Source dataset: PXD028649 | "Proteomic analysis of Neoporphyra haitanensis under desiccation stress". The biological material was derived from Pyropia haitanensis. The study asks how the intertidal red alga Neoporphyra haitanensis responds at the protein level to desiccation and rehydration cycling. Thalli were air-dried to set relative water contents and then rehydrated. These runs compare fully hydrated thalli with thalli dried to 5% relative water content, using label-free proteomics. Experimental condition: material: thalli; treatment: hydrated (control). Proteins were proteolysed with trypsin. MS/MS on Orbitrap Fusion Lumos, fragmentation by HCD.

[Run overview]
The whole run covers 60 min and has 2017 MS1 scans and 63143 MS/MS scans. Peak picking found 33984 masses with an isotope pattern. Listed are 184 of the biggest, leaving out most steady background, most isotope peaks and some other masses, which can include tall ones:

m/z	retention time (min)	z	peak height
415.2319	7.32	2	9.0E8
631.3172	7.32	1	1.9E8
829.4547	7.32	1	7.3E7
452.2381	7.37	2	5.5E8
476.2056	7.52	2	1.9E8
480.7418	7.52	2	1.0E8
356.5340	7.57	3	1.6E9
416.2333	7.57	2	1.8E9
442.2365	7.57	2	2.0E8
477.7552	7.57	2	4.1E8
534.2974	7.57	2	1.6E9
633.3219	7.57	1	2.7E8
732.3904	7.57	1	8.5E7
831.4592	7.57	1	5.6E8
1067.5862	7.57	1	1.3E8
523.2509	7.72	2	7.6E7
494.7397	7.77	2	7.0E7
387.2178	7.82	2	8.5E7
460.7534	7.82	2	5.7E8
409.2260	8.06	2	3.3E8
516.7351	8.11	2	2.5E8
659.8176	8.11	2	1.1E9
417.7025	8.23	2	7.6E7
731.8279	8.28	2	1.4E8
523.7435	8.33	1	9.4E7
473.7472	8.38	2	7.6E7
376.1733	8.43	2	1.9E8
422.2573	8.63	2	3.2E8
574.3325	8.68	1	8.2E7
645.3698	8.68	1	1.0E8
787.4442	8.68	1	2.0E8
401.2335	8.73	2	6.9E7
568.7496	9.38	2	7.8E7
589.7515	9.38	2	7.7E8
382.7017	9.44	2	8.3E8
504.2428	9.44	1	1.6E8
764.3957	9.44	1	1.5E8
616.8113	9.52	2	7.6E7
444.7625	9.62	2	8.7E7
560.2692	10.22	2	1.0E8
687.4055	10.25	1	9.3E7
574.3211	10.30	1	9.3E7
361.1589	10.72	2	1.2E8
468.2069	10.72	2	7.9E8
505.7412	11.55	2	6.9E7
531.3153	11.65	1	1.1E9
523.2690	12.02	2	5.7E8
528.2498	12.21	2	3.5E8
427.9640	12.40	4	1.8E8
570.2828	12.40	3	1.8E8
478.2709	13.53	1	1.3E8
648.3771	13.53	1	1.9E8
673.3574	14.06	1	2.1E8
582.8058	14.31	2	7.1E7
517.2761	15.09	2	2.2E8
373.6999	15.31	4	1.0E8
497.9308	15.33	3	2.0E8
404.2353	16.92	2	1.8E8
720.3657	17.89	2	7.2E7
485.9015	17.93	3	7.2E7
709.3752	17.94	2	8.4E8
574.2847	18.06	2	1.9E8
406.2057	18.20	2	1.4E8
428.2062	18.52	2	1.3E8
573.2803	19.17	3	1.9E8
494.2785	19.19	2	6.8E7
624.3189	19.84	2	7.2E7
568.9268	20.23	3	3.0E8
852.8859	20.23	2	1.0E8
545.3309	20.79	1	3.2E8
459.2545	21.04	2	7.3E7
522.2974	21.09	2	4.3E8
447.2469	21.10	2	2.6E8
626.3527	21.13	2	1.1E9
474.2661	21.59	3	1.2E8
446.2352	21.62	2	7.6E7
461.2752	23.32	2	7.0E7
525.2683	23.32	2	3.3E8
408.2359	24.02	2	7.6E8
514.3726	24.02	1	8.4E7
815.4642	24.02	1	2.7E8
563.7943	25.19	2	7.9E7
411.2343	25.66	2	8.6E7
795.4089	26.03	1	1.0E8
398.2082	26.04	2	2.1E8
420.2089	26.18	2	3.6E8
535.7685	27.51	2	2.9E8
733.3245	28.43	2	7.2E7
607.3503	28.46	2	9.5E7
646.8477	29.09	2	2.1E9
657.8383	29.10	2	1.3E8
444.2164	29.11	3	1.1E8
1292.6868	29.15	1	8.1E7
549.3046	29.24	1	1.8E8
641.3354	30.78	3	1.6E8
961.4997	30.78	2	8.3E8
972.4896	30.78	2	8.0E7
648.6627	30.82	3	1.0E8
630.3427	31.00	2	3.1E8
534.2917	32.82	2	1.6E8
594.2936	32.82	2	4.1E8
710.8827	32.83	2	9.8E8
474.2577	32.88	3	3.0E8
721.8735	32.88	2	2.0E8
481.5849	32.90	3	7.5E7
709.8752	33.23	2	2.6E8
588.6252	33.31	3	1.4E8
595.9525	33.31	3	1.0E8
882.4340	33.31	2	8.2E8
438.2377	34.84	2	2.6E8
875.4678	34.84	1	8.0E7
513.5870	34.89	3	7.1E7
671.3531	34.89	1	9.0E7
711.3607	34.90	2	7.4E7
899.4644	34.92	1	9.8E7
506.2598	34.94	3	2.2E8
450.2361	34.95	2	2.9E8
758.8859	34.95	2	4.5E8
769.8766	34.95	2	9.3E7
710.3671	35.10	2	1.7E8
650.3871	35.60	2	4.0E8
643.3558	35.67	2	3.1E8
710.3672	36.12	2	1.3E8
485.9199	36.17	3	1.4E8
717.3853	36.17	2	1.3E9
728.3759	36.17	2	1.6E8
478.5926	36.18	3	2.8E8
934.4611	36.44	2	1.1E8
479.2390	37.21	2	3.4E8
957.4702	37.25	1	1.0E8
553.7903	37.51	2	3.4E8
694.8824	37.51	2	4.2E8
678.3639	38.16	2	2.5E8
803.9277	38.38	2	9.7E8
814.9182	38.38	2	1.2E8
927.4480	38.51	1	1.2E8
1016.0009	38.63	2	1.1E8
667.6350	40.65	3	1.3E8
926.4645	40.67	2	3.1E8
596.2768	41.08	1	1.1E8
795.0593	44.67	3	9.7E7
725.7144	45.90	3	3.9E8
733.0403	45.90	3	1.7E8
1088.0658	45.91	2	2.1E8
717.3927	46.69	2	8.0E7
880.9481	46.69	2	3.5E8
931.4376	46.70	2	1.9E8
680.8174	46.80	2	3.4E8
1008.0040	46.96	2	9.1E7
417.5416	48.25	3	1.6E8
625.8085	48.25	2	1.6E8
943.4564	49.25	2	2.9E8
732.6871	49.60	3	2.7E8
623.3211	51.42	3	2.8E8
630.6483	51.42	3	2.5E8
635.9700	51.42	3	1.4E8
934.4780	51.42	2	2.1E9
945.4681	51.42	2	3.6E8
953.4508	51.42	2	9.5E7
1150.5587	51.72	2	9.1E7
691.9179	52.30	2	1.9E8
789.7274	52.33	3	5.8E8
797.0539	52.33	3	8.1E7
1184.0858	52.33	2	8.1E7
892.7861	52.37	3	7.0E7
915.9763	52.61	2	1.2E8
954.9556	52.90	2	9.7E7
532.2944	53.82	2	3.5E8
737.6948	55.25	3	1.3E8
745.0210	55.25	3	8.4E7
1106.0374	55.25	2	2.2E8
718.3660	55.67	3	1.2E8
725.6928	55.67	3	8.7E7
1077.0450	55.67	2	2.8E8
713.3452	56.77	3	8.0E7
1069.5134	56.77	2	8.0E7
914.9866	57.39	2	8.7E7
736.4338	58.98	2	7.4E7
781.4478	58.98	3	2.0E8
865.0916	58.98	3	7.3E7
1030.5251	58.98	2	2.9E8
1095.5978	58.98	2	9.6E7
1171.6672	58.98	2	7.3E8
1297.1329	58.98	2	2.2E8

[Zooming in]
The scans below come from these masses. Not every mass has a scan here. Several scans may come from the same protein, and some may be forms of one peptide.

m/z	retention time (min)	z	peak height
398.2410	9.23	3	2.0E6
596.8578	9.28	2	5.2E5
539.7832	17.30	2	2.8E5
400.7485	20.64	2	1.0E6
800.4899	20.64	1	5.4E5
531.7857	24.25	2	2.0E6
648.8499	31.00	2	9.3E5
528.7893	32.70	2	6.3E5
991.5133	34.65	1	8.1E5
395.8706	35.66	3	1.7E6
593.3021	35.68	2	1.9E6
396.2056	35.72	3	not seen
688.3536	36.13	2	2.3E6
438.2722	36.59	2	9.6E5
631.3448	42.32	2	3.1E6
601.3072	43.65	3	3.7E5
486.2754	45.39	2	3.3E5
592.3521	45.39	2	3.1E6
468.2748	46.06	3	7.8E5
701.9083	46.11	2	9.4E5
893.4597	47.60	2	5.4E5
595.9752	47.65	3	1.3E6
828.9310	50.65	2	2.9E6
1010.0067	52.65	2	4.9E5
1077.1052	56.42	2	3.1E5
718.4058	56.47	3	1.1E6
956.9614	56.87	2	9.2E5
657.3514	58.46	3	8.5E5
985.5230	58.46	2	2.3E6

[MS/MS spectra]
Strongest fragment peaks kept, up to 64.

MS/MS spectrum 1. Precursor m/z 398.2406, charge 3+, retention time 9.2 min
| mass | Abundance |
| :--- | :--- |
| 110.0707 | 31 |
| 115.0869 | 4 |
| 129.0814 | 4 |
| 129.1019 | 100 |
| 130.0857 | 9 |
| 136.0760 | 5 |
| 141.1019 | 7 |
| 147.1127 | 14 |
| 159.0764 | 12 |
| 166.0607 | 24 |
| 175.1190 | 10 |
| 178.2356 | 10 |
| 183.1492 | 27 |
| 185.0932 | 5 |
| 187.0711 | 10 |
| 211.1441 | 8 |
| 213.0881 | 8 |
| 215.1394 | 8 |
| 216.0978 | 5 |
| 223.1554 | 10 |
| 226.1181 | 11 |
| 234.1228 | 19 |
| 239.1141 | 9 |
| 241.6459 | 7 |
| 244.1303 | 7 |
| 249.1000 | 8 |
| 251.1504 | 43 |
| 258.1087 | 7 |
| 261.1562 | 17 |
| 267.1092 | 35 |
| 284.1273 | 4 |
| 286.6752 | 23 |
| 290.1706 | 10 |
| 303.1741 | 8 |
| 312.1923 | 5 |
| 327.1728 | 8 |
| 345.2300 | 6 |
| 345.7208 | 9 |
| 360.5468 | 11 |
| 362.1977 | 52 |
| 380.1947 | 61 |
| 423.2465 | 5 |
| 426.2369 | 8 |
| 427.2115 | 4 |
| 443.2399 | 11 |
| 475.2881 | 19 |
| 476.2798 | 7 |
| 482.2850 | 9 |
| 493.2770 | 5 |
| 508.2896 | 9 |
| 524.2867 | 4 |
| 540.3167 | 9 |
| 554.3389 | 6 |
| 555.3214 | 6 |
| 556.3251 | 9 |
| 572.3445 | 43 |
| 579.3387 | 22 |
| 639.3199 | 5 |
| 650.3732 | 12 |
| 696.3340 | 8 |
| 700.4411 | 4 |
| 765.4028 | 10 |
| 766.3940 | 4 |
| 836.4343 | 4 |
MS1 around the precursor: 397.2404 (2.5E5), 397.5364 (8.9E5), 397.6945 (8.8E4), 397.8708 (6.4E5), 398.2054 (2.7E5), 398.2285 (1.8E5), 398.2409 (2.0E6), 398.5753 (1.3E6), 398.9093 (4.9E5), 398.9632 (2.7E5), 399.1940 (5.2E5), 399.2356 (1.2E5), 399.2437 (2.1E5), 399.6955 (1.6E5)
What each peak is: 110.0707 immonium H, 129.1019 y1-H2O, 130.0857 y1-NH3, 147.1127 y1, 183.1492 int. PI-CO, 211.1441 int. PI, 215.1394 int. IT, 216.0978 int. TN, 223.1554 a2, 239.1141 int. HE-CO, 244.1303 y2-NH3, 249.1000 int. HE-H2O, 251.1504 b2, 261.1562 y2, 267.1092 int. HE, 286.6752 y5²⁺, 312.1923 int. PIT, 360.5468 y9³⁺, 362.1977 y3, 380.1947 b3, 426.2369 int. PITN, 475.2881 y4, 493.2770 b4, 508.2896 int. HELK, 540.3167 y9²⁺, 554.3389 y5-H2O, 555.3214 y5-NH3, 572.3445 y5, 700.4411 y6
Suggested sequence: IHELKPITNK
Assignment confidence: 99%

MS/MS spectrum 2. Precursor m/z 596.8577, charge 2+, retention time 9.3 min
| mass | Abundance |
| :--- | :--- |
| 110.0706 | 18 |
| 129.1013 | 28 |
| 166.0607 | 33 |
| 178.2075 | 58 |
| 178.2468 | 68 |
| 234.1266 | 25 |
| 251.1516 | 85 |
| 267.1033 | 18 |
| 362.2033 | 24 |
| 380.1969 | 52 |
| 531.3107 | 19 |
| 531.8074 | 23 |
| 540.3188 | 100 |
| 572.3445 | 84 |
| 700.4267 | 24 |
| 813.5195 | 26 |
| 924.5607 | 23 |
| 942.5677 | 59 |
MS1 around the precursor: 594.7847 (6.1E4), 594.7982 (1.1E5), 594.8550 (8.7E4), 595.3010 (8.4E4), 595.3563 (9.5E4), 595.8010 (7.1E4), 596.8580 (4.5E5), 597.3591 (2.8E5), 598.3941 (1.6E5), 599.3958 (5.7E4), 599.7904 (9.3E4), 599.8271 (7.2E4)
Same neutral mass as scan 1, at another charge and at about the same time. Shared peaks include scan 1's b2, b3, y3, y5, y6 and y9²⁺.
What each peak is: 110.0706 immonium H, 129.1013 y1-H2O, 251.1516 b2, 362.2033 y3, 380.1969 b3, 531.3107 y9-H2O²⁺, 531.8074 y9-NH3²⁺, 540.3188 y9²⁺, 572.3445 y5, 700.4267 y6, 813.5195 y7, 924.5607 y8-H2O, 942.5677 y8
Suggested sequence: IHELKPITNK
Assignment confidence: 99%

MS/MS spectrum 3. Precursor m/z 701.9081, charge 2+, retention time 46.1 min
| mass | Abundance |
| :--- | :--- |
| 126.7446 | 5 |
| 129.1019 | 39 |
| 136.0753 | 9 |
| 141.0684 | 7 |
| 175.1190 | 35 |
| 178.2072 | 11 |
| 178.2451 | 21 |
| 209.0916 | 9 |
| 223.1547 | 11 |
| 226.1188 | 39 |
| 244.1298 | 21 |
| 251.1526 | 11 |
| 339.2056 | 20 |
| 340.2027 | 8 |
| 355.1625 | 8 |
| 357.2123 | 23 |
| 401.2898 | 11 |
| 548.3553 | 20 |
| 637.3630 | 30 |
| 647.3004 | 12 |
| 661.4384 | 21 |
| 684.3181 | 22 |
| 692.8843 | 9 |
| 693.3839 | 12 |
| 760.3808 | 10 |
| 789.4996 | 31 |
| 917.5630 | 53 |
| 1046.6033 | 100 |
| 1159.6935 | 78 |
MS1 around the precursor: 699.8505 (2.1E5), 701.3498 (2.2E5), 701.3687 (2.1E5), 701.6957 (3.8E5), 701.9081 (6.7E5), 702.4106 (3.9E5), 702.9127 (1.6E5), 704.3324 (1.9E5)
What each peak is: 175.1190 y1, 226.1188 b2-H2O, 244.1298 b2, 339.2056 b3-H2O, 357.2123 b3, 401.2898 y3, 548.3553 y4, 661.4384 y5, 693.3839 precursor-NH3²⁺, 789.4996 y6, 917.5630 y7, 1046.6033 y8, 1159.6935 y9
Suggested sequence: DKLEQQLFLIR
Assignment confidence: 99%

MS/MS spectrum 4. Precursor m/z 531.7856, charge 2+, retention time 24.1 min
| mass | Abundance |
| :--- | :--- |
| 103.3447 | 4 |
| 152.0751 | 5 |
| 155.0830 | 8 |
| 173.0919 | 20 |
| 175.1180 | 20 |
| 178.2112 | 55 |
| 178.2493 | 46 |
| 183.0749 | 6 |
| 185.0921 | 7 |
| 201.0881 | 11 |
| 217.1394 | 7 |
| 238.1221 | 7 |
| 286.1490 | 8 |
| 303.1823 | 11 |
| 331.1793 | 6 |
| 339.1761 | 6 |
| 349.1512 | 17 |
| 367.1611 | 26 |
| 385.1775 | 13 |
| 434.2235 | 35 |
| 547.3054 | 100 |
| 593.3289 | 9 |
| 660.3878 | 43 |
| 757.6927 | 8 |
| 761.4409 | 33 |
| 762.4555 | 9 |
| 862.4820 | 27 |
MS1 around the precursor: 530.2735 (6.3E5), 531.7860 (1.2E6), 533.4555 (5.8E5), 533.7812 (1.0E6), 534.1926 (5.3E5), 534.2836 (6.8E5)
What each peak is: 173.0919 a2, 175.1180 y1, 183.0749 b2-H2O, 201.0881 b2, 286.1490 y2-NH3, 303.1823 y2, 385.1775 b4-H2O, 434.2235 y3, 547.3054 y4, 660.3878 y5, 761.4409 y6, 862.4820 y7
Suggested sequence: EATTILMQR
Assignment confidence: 99%

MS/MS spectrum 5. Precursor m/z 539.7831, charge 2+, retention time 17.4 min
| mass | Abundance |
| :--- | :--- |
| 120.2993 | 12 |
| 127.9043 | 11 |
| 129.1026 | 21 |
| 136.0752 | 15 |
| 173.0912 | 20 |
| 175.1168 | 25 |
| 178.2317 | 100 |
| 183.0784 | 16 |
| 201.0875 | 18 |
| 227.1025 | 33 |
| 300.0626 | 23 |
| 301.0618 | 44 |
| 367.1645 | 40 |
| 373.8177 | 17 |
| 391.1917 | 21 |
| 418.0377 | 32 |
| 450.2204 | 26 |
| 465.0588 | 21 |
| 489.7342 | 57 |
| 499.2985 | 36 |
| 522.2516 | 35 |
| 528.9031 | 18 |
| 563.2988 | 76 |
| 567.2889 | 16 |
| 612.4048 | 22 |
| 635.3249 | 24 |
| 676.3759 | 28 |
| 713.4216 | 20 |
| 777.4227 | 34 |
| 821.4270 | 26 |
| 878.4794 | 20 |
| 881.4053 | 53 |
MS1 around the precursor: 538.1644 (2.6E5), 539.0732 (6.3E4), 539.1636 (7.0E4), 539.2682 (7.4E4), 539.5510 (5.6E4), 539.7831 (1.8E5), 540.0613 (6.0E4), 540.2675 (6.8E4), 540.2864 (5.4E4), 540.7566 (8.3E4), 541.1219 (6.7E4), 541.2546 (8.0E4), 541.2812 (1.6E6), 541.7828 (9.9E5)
Relative to scan 4, this peptide measures about 15.99 Da heavier. Shared peaks include that scan's b2 and y1. Shifted by that mass: scan 4's y3 to 450.2204, y4 to 563.2988, y5 to 676.3759, y6 to 777.4227, y7 to 878.4794.
What each peak is: 173.0912 a2, 175.1168 y1, 183.0784 b2-H2O, 201.0875 b2, 450.2204 y3, 499.2985 y4-CH4SO, 563.2988 y4, 676.3759 y5, 777.4227 y6, 878.4794 y7
Suggested sequence: EATTILM(+15.99)QR
Assignment confidence: 99%

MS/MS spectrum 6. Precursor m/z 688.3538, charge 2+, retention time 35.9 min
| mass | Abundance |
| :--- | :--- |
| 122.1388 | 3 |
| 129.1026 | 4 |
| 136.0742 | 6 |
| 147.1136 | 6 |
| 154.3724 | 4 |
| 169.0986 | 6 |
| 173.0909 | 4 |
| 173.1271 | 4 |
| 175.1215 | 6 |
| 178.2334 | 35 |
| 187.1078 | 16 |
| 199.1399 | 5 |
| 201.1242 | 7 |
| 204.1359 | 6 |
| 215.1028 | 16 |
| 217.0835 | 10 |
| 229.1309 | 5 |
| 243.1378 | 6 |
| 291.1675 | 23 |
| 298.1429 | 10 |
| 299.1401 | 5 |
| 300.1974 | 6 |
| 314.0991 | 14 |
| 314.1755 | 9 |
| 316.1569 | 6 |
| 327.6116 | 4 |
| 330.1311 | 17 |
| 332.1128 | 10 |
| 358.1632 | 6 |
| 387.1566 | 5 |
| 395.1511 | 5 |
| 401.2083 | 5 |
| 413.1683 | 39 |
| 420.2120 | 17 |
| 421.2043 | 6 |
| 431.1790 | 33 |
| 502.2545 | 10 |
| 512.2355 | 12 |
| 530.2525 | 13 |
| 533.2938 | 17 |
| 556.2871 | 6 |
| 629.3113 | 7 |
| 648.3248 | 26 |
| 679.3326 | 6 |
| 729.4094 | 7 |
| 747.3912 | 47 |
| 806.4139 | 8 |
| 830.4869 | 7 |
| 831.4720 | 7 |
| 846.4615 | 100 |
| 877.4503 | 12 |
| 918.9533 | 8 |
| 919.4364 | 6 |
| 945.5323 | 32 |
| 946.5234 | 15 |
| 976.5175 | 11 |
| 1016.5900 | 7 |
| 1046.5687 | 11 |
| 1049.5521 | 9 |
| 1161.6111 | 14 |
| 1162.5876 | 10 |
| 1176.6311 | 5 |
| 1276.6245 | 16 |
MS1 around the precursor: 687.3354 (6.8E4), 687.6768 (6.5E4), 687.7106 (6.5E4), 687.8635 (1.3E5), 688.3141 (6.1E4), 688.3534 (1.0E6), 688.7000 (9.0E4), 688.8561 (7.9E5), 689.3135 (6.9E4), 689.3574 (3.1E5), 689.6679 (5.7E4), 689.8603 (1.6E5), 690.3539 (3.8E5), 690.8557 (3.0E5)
What each peak is: 129.1026 y1-H2O, 147.1136 y1, 187.1078 a2, 201.1242 int. TV, 204.1359 y2, 215.1028 b2, 217.0835 int. DT, 291.1675 y3, 314.0991 int. DDT-H2O, 330.1311 b3, 332.1128 int. DDT, 358.1632 int. DIE, 413.1683 b4-H2O, 420.2120 y4, 431.1790 b4, 502.2545 a5, 512.2355 b5-H2O, 530.2525 b5, 533.2938 y5, 629.3113 b6, 648.3248 y6, 747.3912 y7, 846.4615 y8, 945.5323 y9, 1046.5687 y10, 1161.6111 y11, 1276.6245 y12
Suggested sequence: VDDTVVVDIESGK
Assignment confidence: 99%

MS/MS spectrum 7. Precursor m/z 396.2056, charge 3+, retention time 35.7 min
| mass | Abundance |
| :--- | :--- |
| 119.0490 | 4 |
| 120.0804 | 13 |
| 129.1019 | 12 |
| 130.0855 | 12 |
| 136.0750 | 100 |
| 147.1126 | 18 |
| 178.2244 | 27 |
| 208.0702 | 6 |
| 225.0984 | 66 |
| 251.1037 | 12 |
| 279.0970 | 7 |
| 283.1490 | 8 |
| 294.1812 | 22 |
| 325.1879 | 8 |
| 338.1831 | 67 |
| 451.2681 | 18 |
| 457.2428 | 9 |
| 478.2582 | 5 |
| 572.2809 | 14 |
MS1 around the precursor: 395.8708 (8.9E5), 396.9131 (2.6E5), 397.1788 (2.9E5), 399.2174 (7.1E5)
What each peak is: 120.0804 immonium F, 129.1019 y1-H2O, 130.0855 y1-NH3, 136.0750 immonium Y, 147.1126 y1, 225.0984 b2, 251.1037 int. YD-CO, 279.0970 int. YD, 294.1812 y2, 338.1831 b3, 451.2681 b4, 457.2428 y3
Suggested sequence: SHILYDYFK at M+1
Assignment confidence: 99%

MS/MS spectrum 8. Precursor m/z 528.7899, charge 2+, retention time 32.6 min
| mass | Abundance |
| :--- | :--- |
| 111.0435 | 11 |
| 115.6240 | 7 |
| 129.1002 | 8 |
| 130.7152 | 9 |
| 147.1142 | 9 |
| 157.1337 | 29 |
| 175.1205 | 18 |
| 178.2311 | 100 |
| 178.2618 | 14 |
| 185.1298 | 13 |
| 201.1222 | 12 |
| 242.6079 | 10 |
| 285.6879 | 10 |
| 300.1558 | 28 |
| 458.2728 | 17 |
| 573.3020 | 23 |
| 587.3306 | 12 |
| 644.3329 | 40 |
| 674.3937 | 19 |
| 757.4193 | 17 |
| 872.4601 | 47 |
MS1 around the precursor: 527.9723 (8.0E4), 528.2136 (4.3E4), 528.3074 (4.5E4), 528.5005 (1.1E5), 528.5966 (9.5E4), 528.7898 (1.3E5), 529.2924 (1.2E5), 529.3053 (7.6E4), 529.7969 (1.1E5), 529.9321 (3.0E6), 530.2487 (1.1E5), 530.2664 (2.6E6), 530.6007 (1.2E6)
What each peak is: 157.1337 a2, 175.1205 y1, 185.1298 b2, 300.1558 b3, 458.2728 y4, 573.3020 y5, 644.3329 y6, 757.4193 y7, 872.4601 y8
Suggested sequence: ALDLADVSPR
Assignment confidence: 99%

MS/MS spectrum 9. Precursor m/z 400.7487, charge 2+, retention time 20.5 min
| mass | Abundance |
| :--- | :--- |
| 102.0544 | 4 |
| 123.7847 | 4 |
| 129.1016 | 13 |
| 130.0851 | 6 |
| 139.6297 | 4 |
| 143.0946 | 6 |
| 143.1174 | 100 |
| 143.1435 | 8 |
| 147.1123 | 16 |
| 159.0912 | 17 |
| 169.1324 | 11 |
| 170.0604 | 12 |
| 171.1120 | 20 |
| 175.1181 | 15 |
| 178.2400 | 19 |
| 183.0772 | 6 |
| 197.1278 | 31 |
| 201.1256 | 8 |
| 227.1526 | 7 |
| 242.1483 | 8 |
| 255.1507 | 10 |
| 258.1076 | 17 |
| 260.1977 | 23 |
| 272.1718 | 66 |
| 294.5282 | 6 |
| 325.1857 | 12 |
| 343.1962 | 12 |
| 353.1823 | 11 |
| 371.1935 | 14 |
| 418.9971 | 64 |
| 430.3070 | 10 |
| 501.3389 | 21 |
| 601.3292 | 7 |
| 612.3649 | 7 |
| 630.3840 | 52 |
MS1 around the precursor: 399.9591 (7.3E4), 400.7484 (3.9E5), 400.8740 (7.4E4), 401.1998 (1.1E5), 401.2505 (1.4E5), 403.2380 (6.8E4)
What each peak is: 102.0544 immonium E, 129.1016 y1-H2O, 130.0851 y1-NH3, 143.1174 a2, 147.1123 y1, 171.1120 b2, 242.1483 int. AGL, 258.1076 int. EAG, 260.1977 y2, 343.1962 a4, 353.1823 b4-H2O, 371.1935 b4, 430.3070 y4, 501.3389 y5, 612.3649 y6-H2O, 630.3840 y6
Suggested sequence: AVEAGLLK
Assignment confidence: 98%

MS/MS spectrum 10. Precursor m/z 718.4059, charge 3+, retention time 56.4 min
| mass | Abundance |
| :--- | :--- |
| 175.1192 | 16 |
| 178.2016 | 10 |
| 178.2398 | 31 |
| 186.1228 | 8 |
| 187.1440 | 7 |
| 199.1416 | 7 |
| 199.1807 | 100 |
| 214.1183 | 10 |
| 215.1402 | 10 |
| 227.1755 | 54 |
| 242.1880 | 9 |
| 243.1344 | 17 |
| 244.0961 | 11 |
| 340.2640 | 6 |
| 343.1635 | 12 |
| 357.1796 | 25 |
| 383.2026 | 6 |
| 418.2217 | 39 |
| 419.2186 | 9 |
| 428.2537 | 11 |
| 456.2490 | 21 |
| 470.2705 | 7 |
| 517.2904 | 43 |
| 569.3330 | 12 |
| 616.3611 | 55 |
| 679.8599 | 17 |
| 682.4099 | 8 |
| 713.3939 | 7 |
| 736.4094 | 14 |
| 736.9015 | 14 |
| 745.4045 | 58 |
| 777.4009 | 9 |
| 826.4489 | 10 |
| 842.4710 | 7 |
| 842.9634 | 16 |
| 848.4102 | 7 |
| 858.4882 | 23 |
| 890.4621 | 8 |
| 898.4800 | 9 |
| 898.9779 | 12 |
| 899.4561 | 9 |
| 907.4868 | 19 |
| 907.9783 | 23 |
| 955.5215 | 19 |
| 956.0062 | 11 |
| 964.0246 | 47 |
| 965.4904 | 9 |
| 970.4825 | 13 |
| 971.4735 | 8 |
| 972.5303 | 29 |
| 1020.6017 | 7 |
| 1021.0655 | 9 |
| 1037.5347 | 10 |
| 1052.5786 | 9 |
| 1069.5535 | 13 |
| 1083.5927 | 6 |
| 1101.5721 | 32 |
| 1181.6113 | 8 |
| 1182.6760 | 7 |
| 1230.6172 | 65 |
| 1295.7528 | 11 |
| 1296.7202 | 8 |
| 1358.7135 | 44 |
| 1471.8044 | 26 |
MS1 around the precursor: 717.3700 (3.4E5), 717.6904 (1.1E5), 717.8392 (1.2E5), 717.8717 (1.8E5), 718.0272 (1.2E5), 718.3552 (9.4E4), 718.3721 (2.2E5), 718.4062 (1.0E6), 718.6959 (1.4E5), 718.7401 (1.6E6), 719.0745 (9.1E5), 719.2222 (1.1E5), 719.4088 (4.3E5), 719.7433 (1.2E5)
What each peak is: 175.1192 y1, 186.1228 int. NV-CO, 199.1807 a2, 214.1183 int. NV, 215.1402 int. IE-CO, 227.1755 b2, 242.1880 int. LK, 243.1344 int. IE, 244.0961 int. EN, 340.2640 b3, 343.1635 int. ENV, 357.1796 int. IEN, 418.2217 y3, 456.2490 int. IENV, 517.2904 y4, 616.3611 y5, 679.8599 y11²⁺, 682.4099 b6, 736.4094 y12²⁺, 745.4045 y6, 842.9634 y14²⁺, 858.4882 y7, 898.4800 y15-H2O²⁺, 898.9779 y15-NH3²⁺, 907.4868 y15²⁺, 955.5215 y16-NH3²⁺, 964.0246 y16²⁺, 972.5303 y8, 1101.5721 y9, 1230.6172 y10, 1358.7135 y11, 1471.8044 y12
Suggested sequence: LIIENVLKEENLEVVGWR
Assignment confidence: 99%

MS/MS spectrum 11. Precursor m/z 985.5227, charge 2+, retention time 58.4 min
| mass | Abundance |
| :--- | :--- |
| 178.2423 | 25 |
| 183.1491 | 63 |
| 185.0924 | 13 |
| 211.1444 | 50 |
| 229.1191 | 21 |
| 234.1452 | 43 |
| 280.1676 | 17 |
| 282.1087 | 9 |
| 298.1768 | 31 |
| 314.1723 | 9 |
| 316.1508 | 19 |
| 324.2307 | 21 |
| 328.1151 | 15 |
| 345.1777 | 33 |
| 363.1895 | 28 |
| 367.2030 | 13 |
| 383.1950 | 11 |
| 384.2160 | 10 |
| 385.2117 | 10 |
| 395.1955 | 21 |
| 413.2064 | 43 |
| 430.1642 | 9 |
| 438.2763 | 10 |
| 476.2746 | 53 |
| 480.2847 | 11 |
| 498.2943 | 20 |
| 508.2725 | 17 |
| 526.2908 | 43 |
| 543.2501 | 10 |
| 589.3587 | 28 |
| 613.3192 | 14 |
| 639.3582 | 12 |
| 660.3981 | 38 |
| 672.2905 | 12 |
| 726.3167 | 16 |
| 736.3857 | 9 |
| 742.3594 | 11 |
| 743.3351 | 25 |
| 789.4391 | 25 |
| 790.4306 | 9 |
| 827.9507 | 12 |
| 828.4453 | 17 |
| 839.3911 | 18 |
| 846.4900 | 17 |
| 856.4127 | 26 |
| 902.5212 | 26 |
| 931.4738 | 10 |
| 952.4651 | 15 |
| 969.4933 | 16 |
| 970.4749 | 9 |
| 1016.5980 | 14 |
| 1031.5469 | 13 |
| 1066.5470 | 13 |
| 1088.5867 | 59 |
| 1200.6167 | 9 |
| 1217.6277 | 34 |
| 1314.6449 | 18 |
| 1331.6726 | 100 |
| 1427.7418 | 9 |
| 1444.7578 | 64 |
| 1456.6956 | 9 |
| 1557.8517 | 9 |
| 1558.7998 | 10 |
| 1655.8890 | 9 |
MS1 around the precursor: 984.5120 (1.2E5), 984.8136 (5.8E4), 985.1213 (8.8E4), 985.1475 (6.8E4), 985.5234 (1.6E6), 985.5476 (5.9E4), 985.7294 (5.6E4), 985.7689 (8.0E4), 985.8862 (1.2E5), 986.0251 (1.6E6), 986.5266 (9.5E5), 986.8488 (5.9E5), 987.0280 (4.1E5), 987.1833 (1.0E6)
What each peak is: 183.1491 int. PI-CO, 185.0924 int. SP, 211.1444 int. PI, 229.1191 b2, 234.1452 y2, 280.1676 int. SPI-H2O, 298.1768 int. SPI, 314.1723 int. LEA, 316.1508 b3, 324.2307 int. PII, 345.1777 y3-H2O, 363.1895 y3, 385.2117 a4, 395.1955 b4-H2O, 413.2064 b4, 476.2746 y4, 498.2943 a5, 508.2725 b5-H2O, 526.2908 b5, 589.3587 y5, 660.3981 y6, 736.3857 b7-NH3, 789.4391 y7, 827.9507 y15²⁺, 828.4453 y15²⁺+i, 902.5212 y8, 1088.5867 y10, 1200.6167 y11-NH3, 1217.6277 y11, 1314.6449 y12-NH3, 1331.6726 y12, 1427.7418 y13-NH3, 1444.7578 y13, 1557.8517 y14
Suggested sequence: LDSPIINEGELEAIIESK
Assignment confidence: 99%

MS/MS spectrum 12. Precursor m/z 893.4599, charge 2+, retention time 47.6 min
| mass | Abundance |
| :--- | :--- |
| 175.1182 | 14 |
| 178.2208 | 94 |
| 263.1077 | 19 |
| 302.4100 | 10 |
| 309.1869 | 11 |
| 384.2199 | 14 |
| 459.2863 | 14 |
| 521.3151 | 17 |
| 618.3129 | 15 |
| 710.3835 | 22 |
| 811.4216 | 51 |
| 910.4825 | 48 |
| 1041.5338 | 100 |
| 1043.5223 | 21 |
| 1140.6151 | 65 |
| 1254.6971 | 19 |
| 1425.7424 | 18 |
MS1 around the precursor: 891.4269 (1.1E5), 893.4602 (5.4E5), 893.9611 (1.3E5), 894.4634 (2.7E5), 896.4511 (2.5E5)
What each peak is: 175.1182 y1, 263.1077 b2, 710.3835 y7, 811.4216 y8, 910.4825 y9, 1041.5338 y10, 1140.6151 y11
Suggested sequence: FDVGNLVMVTGGHNIGR
Assignment confidence: 90%

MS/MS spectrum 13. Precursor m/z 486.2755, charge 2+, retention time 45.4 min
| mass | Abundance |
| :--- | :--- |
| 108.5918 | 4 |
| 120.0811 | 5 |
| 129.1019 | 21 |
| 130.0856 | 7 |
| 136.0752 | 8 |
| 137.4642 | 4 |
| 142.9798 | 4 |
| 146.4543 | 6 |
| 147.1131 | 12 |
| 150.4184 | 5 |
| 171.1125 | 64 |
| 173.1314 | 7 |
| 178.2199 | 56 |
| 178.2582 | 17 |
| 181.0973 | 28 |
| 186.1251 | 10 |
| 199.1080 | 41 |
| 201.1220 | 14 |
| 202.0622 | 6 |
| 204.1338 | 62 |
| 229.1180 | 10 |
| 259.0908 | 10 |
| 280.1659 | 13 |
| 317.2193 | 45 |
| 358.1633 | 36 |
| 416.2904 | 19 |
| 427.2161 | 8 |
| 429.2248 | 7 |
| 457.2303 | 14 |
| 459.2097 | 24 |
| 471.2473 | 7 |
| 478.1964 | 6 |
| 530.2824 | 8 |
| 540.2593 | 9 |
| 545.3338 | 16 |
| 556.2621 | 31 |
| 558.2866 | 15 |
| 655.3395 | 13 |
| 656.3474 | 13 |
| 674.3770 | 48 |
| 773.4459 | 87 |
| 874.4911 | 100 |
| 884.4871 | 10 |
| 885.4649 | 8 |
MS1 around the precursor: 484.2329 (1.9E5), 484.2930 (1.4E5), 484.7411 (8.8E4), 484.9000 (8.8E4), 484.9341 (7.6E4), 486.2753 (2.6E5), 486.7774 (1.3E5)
What each peak is: 129.1019 y1-H2O, 130.0856 y1-NH3, 147.1131 y1, 171.1125 a2, 181.0973 b2-H2O, 186.1251 y2-H2O, 199.1080 b2, 201.1220 int. TV, 204.1338 y2, 229.1180 int. VE, 259.0908 int. EE, 280.1659 b3-H2O, 317.2193 y3, 358.1633 int. VEE, 416.2904 y4, 427.2161 b4, 457.2303 int. VEEV, 459.2097 int. TVEE, 471.2473 int. EEVL, 545.3338 y5, 556.2621 b5, 655.3395 b6, 674.3770 y6, 773.4459 y7, 874.4911 y8
Suggested sequence: PTVEEVLGK
Assignment confidence: 99%

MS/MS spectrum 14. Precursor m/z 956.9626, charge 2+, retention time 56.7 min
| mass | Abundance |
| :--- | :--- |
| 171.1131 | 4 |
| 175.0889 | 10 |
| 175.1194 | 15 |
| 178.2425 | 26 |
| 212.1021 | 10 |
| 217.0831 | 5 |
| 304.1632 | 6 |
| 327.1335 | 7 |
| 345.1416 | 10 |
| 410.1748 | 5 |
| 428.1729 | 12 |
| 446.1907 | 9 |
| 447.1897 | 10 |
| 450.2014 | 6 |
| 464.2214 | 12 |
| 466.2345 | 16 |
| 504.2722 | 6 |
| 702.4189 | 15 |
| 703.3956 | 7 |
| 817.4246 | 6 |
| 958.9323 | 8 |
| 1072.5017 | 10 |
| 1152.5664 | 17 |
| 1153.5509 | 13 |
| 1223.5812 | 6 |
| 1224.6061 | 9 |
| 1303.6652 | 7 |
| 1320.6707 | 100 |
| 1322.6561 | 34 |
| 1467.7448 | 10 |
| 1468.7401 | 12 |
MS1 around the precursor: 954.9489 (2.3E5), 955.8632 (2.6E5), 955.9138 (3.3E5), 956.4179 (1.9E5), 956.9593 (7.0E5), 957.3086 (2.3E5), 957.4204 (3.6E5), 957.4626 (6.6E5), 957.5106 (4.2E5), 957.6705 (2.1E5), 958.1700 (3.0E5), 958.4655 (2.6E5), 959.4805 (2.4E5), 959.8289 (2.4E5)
What each peak is: 175.1194 y1, 217.0831 b2, 304.1632 y2, 327.1335 b3-H2O, 345.1416 b3, 446.1907 b4, 466.2345 y8-NH3²⁺, 702.4189 y6, 1152.5664 y10, 1320.6707 y12, 1467.7448 y13, 1468.7401 y13+i
Suggested sequence: TDQTFPAGFMDVVSIER
Assignment confidence: 99%

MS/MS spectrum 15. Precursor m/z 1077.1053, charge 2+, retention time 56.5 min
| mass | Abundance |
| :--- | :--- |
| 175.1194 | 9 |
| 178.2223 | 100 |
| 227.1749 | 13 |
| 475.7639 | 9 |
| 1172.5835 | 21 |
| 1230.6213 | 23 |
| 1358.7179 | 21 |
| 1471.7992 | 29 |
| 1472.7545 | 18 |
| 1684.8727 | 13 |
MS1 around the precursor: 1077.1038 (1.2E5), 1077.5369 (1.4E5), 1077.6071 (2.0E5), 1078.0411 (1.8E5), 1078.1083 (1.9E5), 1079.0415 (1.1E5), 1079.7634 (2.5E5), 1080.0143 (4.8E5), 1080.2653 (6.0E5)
Same neutral mass as scan 10, in a different charge state and at about the same time. Recurring here: scan 10's b2, y1, y10, y11 and y12.
What each peak is: 175.1194 y1, 227.1749 b2, 1230.6213 y10, 1358.7179 y11, 1471.7992 y12, 1684.8727 y14
Suggested sequence: LIIENVLKEENLEVVGWR
Assignment confidence: 90%

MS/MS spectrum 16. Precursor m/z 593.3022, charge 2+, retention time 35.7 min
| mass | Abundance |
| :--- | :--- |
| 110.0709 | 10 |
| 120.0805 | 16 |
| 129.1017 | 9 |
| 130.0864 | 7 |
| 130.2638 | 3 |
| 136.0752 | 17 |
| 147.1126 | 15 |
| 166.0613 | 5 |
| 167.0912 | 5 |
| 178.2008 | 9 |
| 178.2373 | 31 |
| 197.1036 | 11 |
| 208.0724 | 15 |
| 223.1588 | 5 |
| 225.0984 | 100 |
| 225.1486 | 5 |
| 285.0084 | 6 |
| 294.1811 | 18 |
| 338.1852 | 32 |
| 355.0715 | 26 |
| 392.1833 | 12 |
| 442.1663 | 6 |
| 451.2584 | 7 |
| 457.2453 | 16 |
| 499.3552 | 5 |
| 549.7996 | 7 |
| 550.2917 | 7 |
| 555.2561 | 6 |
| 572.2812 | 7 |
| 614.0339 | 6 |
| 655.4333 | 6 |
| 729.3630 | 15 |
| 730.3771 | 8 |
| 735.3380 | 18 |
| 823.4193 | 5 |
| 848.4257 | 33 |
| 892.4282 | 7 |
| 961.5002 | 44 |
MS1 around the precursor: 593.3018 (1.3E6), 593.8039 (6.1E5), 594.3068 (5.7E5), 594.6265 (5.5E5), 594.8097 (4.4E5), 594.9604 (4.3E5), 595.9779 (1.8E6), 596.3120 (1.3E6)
What each peak is: 110.0709 immonium H, 120.0805 immonium F, 129.1017 y1-H2O, 130.0864 y1-NH3, 136.0752 immonium Y, 147.1126 y1, 197.1036 a2, 225.0984 b2, 294.1811 y2, 338.1852 b3, 392.1833 int. LYD, 451.2584 b4, 457.2453 y3, 572.2812 y4, 729.3630 b6, 735.3380 y5, 848.4257 y6, 892.4282 b7, 961.5002 y7
Suggested sequence: SHILYDYFK
Assignment confidence: 99%

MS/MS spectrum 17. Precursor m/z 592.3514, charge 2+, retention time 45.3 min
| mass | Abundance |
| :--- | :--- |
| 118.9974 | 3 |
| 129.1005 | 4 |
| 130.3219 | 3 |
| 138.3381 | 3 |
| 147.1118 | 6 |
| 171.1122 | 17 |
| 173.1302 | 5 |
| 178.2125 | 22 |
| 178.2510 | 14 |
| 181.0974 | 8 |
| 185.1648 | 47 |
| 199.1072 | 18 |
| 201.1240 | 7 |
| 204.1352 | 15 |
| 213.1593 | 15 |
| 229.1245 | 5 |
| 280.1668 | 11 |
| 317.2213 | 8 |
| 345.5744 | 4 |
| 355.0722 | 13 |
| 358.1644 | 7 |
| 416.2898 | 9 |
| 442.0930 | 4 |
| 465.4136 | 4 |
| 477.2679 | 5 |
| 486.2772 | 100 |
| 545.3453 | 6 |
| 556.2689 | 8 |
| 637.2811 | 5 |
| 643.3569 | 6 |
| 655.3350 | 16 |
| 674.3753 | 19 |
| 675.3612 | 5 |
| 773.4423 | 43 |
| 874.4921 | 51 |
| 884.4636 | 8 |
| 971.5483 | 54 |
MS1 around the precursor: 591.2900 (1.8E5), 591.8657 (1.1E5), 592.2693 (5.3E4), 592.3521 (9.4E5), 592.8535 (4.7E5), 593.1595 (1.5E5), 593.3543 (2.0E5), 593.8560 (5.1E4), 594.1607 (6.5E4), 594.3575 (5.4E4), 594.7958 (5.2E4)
Compared with scan 13, this peptide measures about 212.15 Da heavier. The two peak together, so the shorter may have broken off the longer in the ion source. The peaks in common include scan 13's y1, y2, y3, y4, y6, y7 and y8.
What each peak is: 147.1118 y1, 171.1122 int. LG, 173.1302 int. TV-CO, 181.0974 int. PT-H2O, 185.1648 a2, 199.1072 int. PT, 201.1240 int. TV, 204.1352 y2, 213.1593 b2, 317.2213 y3, 358.1644 int. VEE, 416.2898 y4, 477.2679 y9-H2O²⁺, 486.2772 y9²⁺, 655.3350 int. PTVEEV, 674.3753 y6, 773.4423 y7, 874.4921 y8, 971.5483 y9
Suggested sequence: LVPTVEEVLGK
Assignment confidence: 99%

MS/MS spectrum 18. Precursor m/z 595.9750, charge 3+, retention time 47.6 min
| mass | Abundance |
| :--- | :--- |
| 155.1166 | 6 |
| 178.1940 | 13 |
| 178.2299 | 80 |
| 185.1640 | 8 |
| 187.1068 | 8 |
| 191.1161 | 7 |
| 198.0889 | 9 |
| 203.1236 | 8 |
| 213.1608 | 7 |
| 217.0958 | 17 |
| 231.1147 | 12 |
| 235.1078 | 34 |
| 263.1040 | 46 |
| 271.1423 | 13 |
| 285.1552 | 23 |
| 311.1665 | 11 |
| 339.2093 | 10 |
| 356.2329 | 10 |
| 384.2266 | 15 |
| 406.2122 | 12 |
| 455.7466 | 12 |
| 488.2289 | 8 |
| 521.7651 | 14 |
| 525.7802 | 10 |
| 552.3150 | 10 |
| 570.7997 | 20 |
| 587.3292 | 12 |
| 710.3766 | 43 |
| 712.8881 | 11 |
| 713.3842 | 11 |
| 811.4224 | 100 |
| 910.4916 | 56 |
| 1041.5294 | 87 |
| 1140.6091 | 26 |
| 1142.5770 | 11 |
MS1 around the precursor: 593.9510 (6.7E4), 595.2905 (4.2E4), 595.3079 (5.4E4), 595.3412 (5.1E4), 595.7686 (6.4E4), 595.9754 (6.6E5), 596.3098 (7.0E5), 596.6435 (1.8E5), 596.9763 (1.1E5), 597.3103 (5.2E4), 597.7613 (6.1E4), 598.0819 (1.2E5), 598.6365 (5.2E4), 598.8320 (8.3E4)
Same neutral mass as scan 12, in a different charge state and at about the same time. Shared peaks include that scan's b2, y7, y8, y9, y10 and y11.
What each peak is: 185.1640 int. LV-CO, 213.1608 int. LV, 235.1078 a2, 263.1040 b2, 271.1423 int. VGN, 285.1552 int. GNL, 384.2266 int. VGNL, 406.2122 y8²⁺, 455.7466 y9²⁺, 570.7997 y11²⁺, 710.3766 y7, 712.8881 y14²⁺, 713.3842 y14²⁺+i, 811.4224 y8, 910.4916 y9, 1041.5294 y10, 1140.6091 y11
Suggested sequence: FDVGNLVMVTGGHNIGR
Assignment confidence: 90%

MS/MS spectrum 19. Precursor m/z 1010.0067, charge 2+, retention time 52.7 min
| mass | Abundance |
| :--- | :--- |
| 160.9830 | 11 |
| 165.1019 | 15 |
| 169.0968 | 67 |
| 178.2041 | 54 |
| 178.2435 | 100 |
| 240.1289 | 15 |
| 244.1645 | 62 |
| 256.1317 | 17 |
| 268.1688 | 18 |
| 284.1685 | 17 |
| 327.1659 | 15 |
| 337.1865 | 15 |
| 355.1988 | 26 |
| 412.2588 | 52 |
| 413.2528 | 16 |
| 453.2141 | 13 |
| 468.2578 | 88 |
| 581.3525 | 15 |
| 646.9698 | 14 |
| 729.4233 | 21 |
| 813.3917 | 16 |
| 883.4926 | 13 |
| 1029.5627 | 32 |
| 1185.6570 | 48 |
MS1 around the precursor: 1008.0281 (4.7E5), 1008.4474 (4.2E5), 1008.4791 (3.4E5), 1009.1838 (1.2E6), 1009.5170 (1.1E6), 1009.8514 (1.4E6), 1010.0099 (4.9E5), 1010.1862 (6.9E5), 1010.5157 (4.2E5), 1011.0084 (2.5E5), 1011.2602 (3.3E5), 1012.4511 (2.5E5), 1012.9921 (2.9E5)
What each peak is: 284.1685 y2, 468.2578 y4, 1029.5627 y9, 1185.6570 y11
Suggested sequence: FQENDSIGVGMLFLPSHK
Assignment confidence: 60%

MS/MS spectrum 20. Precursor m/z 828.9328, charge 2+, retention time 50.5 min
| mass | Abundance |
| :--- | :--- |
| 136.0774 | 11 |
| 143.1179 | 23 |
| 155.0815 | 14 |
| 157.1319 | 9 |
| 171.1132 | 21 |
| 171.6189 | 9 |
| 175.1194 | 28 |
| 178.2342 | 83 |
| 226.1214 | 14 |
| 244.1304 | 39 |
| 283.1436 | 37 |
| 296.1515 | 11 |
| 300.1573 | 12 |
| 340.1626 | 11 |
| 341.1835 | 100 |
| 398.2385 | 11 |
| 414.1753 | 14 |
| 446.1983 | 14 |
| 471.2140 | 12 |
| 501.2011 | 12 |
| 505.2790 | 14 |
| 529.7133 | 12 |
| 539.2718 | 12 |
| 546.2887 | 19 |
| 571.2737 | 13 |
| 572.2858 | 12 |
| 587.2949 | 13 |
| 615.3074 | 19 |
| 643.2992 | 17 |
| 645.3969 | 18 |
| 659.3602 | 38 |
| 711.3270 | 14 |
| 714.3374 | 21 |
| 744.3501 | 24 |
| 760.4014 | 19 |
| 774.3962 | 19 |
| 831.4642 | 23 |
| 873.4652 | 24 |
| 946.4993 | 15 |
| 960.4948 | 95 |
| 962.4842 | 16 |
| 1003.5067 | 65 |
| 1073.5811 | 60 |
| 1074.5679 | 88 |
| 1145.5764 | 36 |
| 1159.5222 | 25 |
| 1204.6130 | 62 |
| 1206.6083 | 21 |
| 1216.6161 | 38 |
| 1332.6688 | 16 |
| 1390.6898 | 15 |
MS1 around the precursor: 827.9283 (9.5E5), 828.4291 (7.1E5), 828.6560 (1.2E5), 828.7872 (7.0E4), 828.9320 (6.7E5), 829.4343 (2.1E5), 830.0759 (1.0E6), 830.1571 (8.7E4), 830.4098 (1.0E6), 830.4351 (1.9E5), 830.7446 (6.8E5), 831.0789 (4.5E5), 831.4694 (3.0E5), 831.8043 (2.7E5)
What each peak is: 143.1179 a2, 171.1132 b2, 175.1194 y1, 283.1436 int. PGQ, 340.1626 int. GPGQ, 546.2887 y4, 659.3602 y5, 774.3962 y6, 873.4652 y7, 960.4948 y8, 1073.5811 y9, 1204.6130 y10, 1332.6688 y11
Suggested sequence: LGPGQMISVDIFSHR
Assignment confidence: 99%

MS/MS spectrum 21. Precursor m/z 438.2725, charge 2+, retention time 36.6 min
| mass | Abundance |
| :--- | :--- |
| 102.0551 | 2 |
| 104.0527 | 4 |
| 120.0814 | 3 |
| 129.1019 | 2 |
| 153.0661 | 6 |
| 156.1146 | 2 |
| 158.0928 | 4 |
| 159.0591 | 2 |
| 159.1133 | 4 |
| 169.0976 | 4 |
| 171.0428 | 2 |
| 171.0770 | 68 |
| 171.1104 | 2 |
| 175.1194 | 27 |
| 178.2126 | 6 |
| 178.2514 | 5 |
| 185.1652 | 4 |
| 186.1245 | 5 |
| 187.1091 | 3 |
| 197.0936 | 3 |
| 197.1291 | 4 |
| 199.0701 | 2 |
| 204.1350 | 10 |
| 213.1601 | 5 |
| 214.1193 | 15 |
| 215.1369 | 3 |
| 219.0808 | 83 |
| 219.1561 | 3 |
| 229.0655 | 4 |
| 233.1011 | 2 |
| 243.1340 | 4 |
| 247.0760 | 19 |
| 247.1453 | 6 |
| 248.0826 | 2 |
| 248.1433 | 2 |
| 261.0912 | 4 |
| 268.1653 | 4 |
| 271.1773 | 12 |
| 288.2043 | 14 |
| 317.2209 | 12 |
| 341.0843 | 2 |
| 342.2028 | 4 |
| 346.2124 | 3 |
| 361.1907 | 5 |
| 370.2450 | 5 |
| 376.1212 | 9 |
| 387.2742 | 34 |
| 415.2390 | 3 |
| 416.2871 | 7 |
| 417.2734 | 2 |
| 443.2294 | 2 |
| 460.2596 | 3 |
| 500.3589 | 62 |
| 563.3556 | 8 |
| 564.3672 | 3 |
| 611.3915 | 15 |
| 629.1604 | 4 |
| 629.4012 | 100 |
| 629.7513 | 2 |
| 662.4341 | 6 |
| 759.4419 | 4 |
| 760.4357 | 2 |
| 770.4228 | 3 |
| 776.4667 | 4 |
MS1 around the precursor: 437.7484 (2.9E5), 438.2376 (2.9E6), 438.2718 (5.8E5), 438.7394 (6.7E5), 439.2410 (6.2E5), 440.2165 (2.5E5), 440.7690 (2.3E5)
What each peak is: 120.0814 immonium F, 129.1019 y1-H2O, 186.1245 a2, 187.1091 y2-NH3, 197.0936 b2-NH3, 204.1350 y2, 214.1193 b2, 317.2209 y3, 416.2871 y4, 443.2294 b4-NH3, 460.2596 b4, 563.3556 y5, 662.4341 y6, 759.4419 y7-NH3, 776.4667 y7
Suggested sequence: VNVFVIGK
Assignment confidence: 90%
Probably co-isolated: DMEIVLR [z=2] - 175.1194 y1, 247.0760 b2, 288.2043 y2, 376.1212 b3, 387.2742 y3, 500.3589 y4, 629.4012 y5

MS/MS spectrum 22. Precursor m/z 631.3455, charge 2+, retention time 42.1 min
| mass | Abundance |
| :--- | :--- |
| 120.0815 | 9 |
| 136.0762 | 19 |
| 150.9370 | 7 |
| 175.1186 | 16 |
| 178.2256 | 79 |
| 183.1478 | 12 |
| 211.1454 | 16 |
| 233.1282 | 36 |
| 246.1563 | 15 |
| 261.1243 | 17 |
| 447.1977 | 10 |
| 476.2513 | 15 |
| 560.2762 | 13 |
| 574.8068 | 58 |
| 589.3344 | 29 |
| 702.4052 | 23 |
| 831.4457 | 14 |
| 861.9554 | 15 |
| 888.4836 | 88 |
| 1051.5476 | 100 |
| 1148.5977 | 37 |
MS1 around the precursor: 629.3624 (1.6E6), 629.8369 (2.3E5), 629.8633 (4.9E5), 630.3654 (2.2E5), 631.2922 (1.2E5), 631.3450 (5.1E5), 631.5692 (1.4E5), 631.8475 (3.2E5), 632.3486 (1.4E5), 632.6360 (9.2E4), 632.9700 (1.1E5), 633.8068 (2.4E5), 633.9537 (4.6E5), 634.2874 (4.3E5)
What each peak is: 136.0762 immonium Y, 175.1186 y1, 183.1478 a2, 211.1454 b2, 233.1282 int. PY-CO, 246.1563 y2, 261.1243 int. PY, 476.2513 y4, 560.2762 b5, 574.8068 y10²⁺, 589.3344 y5, 702.4052 y6, 831.4457 y7, 888.4836 y8, 1051.5476 y9, 1148.5977 y10
Suggested sequence: IPYGELLTEAR
Assignment confidence: 99%

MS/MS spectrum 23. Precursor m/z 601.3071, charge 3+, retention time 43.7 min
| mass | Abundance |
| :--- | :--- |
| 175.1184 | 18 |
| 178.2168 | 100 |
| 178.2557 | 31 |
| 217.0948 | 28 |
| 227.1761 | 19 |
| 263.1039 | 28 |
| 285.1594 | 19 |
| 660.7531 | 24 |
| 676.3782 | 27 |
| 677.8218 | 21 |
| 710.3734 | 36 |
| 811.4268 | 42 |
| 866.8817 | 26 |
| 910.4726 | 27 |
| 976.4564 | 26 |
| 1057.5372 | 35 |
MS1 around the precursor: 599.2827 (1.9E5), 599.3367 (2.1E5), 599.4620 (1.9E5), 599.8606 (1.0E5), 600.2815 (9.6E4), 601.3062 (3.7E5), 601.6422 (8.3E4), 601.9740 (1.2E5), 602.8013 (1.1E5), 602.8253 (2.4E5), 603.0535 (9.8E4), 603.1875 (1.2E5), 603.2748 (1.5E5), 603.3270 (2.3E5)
Compared with scan 12, this peptide measures about 15.99 Da heavier. Recurring here: that scan's b2, y1, y7, y8 and y9. Moved by the same mass: scan 12's y10 to 1057.5372.
What each peak is: 175.1184 y1, 263.1039 b2, 285.1594 int. GNL, 710.3734 y7, 811.4268 y8, 910.4726 y9, 1057.5372 y10
Suggested sequence: FDVGNLVM(+15.99)VTGGHNIGR
Assignment confidence: 90%

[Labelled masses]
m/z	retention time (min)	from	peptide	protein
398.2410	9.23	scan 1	IHELKPITNK	gltB
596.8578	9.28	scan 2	IHELKPITNK	gltB
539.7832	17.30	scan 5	EATTILM(+15.99)QR	Uncharacterized protein (A0ACC3BQ52)
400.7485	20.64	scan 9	AVEAGLLK	gltB
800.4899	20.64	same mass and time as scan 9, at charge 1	AVEAGLLK	gltB
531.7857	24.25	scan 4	EATTILMQR	Uncharacterized protein (A0ACC3BQ52)
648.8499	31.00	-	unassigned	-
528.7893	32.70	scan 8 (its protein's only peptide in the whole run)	ALDLADVSPR	Uncharacterized protein (A0ACC3CJP3) (rests on one peptide)
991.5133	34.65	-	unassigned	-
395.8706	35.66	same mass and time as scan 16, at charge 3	SHILYDYFK	gltB
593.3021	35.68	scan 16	SHILYDYFK	gltB
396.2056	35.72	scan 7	SHILYDYFK at M+1	gltB
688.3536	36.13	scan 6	VDDTVVVDIESGK	Uncharacterized protein (A0ACC3BQ52)
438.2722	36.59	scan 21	VNVFVIGK	Uncharacterized protein (A0ACC3BQ52)
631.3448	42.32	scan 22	IPYGELLTEAR	gltB
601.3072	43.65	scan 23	FDVGNLVM(+15.99)VTGGHNIGR	Uncharacterized protein (A0ACC3BQ52)
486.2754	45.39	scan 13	PTVEEVLGK	gltB
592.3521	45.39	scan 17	LVPTVEEVLGK	gltB
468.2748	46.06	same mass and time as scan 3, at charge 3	DKLEQQLFLIR	gltB
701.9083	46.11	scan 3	DKLEQQLFLIR	gltB
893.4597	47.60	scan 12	FDVGNLVMVTGGHNIGR	Uncharacterized protein (A0ACC3BQ52)
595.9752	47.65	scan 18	FDVGNLVMVTGGHNIGR	Uncharacterized protein (A0ACC3BQ52)
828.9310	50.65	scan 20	LGPGQMISVDIFSHR	gltB
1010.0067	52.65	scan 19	FQENDSIGVGMLFLPSHK (uncertain)	gltB, if the peptide is right
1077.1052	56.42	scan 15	LIIENVLKEENLEVVGWR	gltB
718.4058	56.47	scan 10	LIIENVLKEENLEVVGWR	gltB
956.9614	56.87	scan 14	TDQTFPAGFMDVVSIER	Uncharacterized protein (A0ACC3BQ52)
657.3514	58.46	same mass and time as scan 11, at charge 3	LDSPIINEGELEAIIESK	gltB
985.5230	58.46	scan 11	LDSPIINEGELEAIIESK	gltB

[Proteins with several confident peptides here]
- Scans 1, 2, 3, 7, 9, 10, 11, 13, 15, 16, 17, 20 and 22: 10 peptides of Ferredoxin-dependent glutamate synthase (gltB, M9PRB3, Pyropia haitanensis). These scans cover residues 120-148, 170-180, 291-300, 418-432, 447-457, 521-529, 574-591 and 738-745 of its 1536 residues. Scan 19 may belong here too.
- Scans 4, 5, 6, 12, 14, 18, 21 and 23: 5 peptides of Uncharacterized protein (I4F81_002463, A0ACC3BQ52, Pyropia yezoensis). These scans cover residues 60-68, 78-94, 156-168, 175-191 and 223-230 of its 261 residues.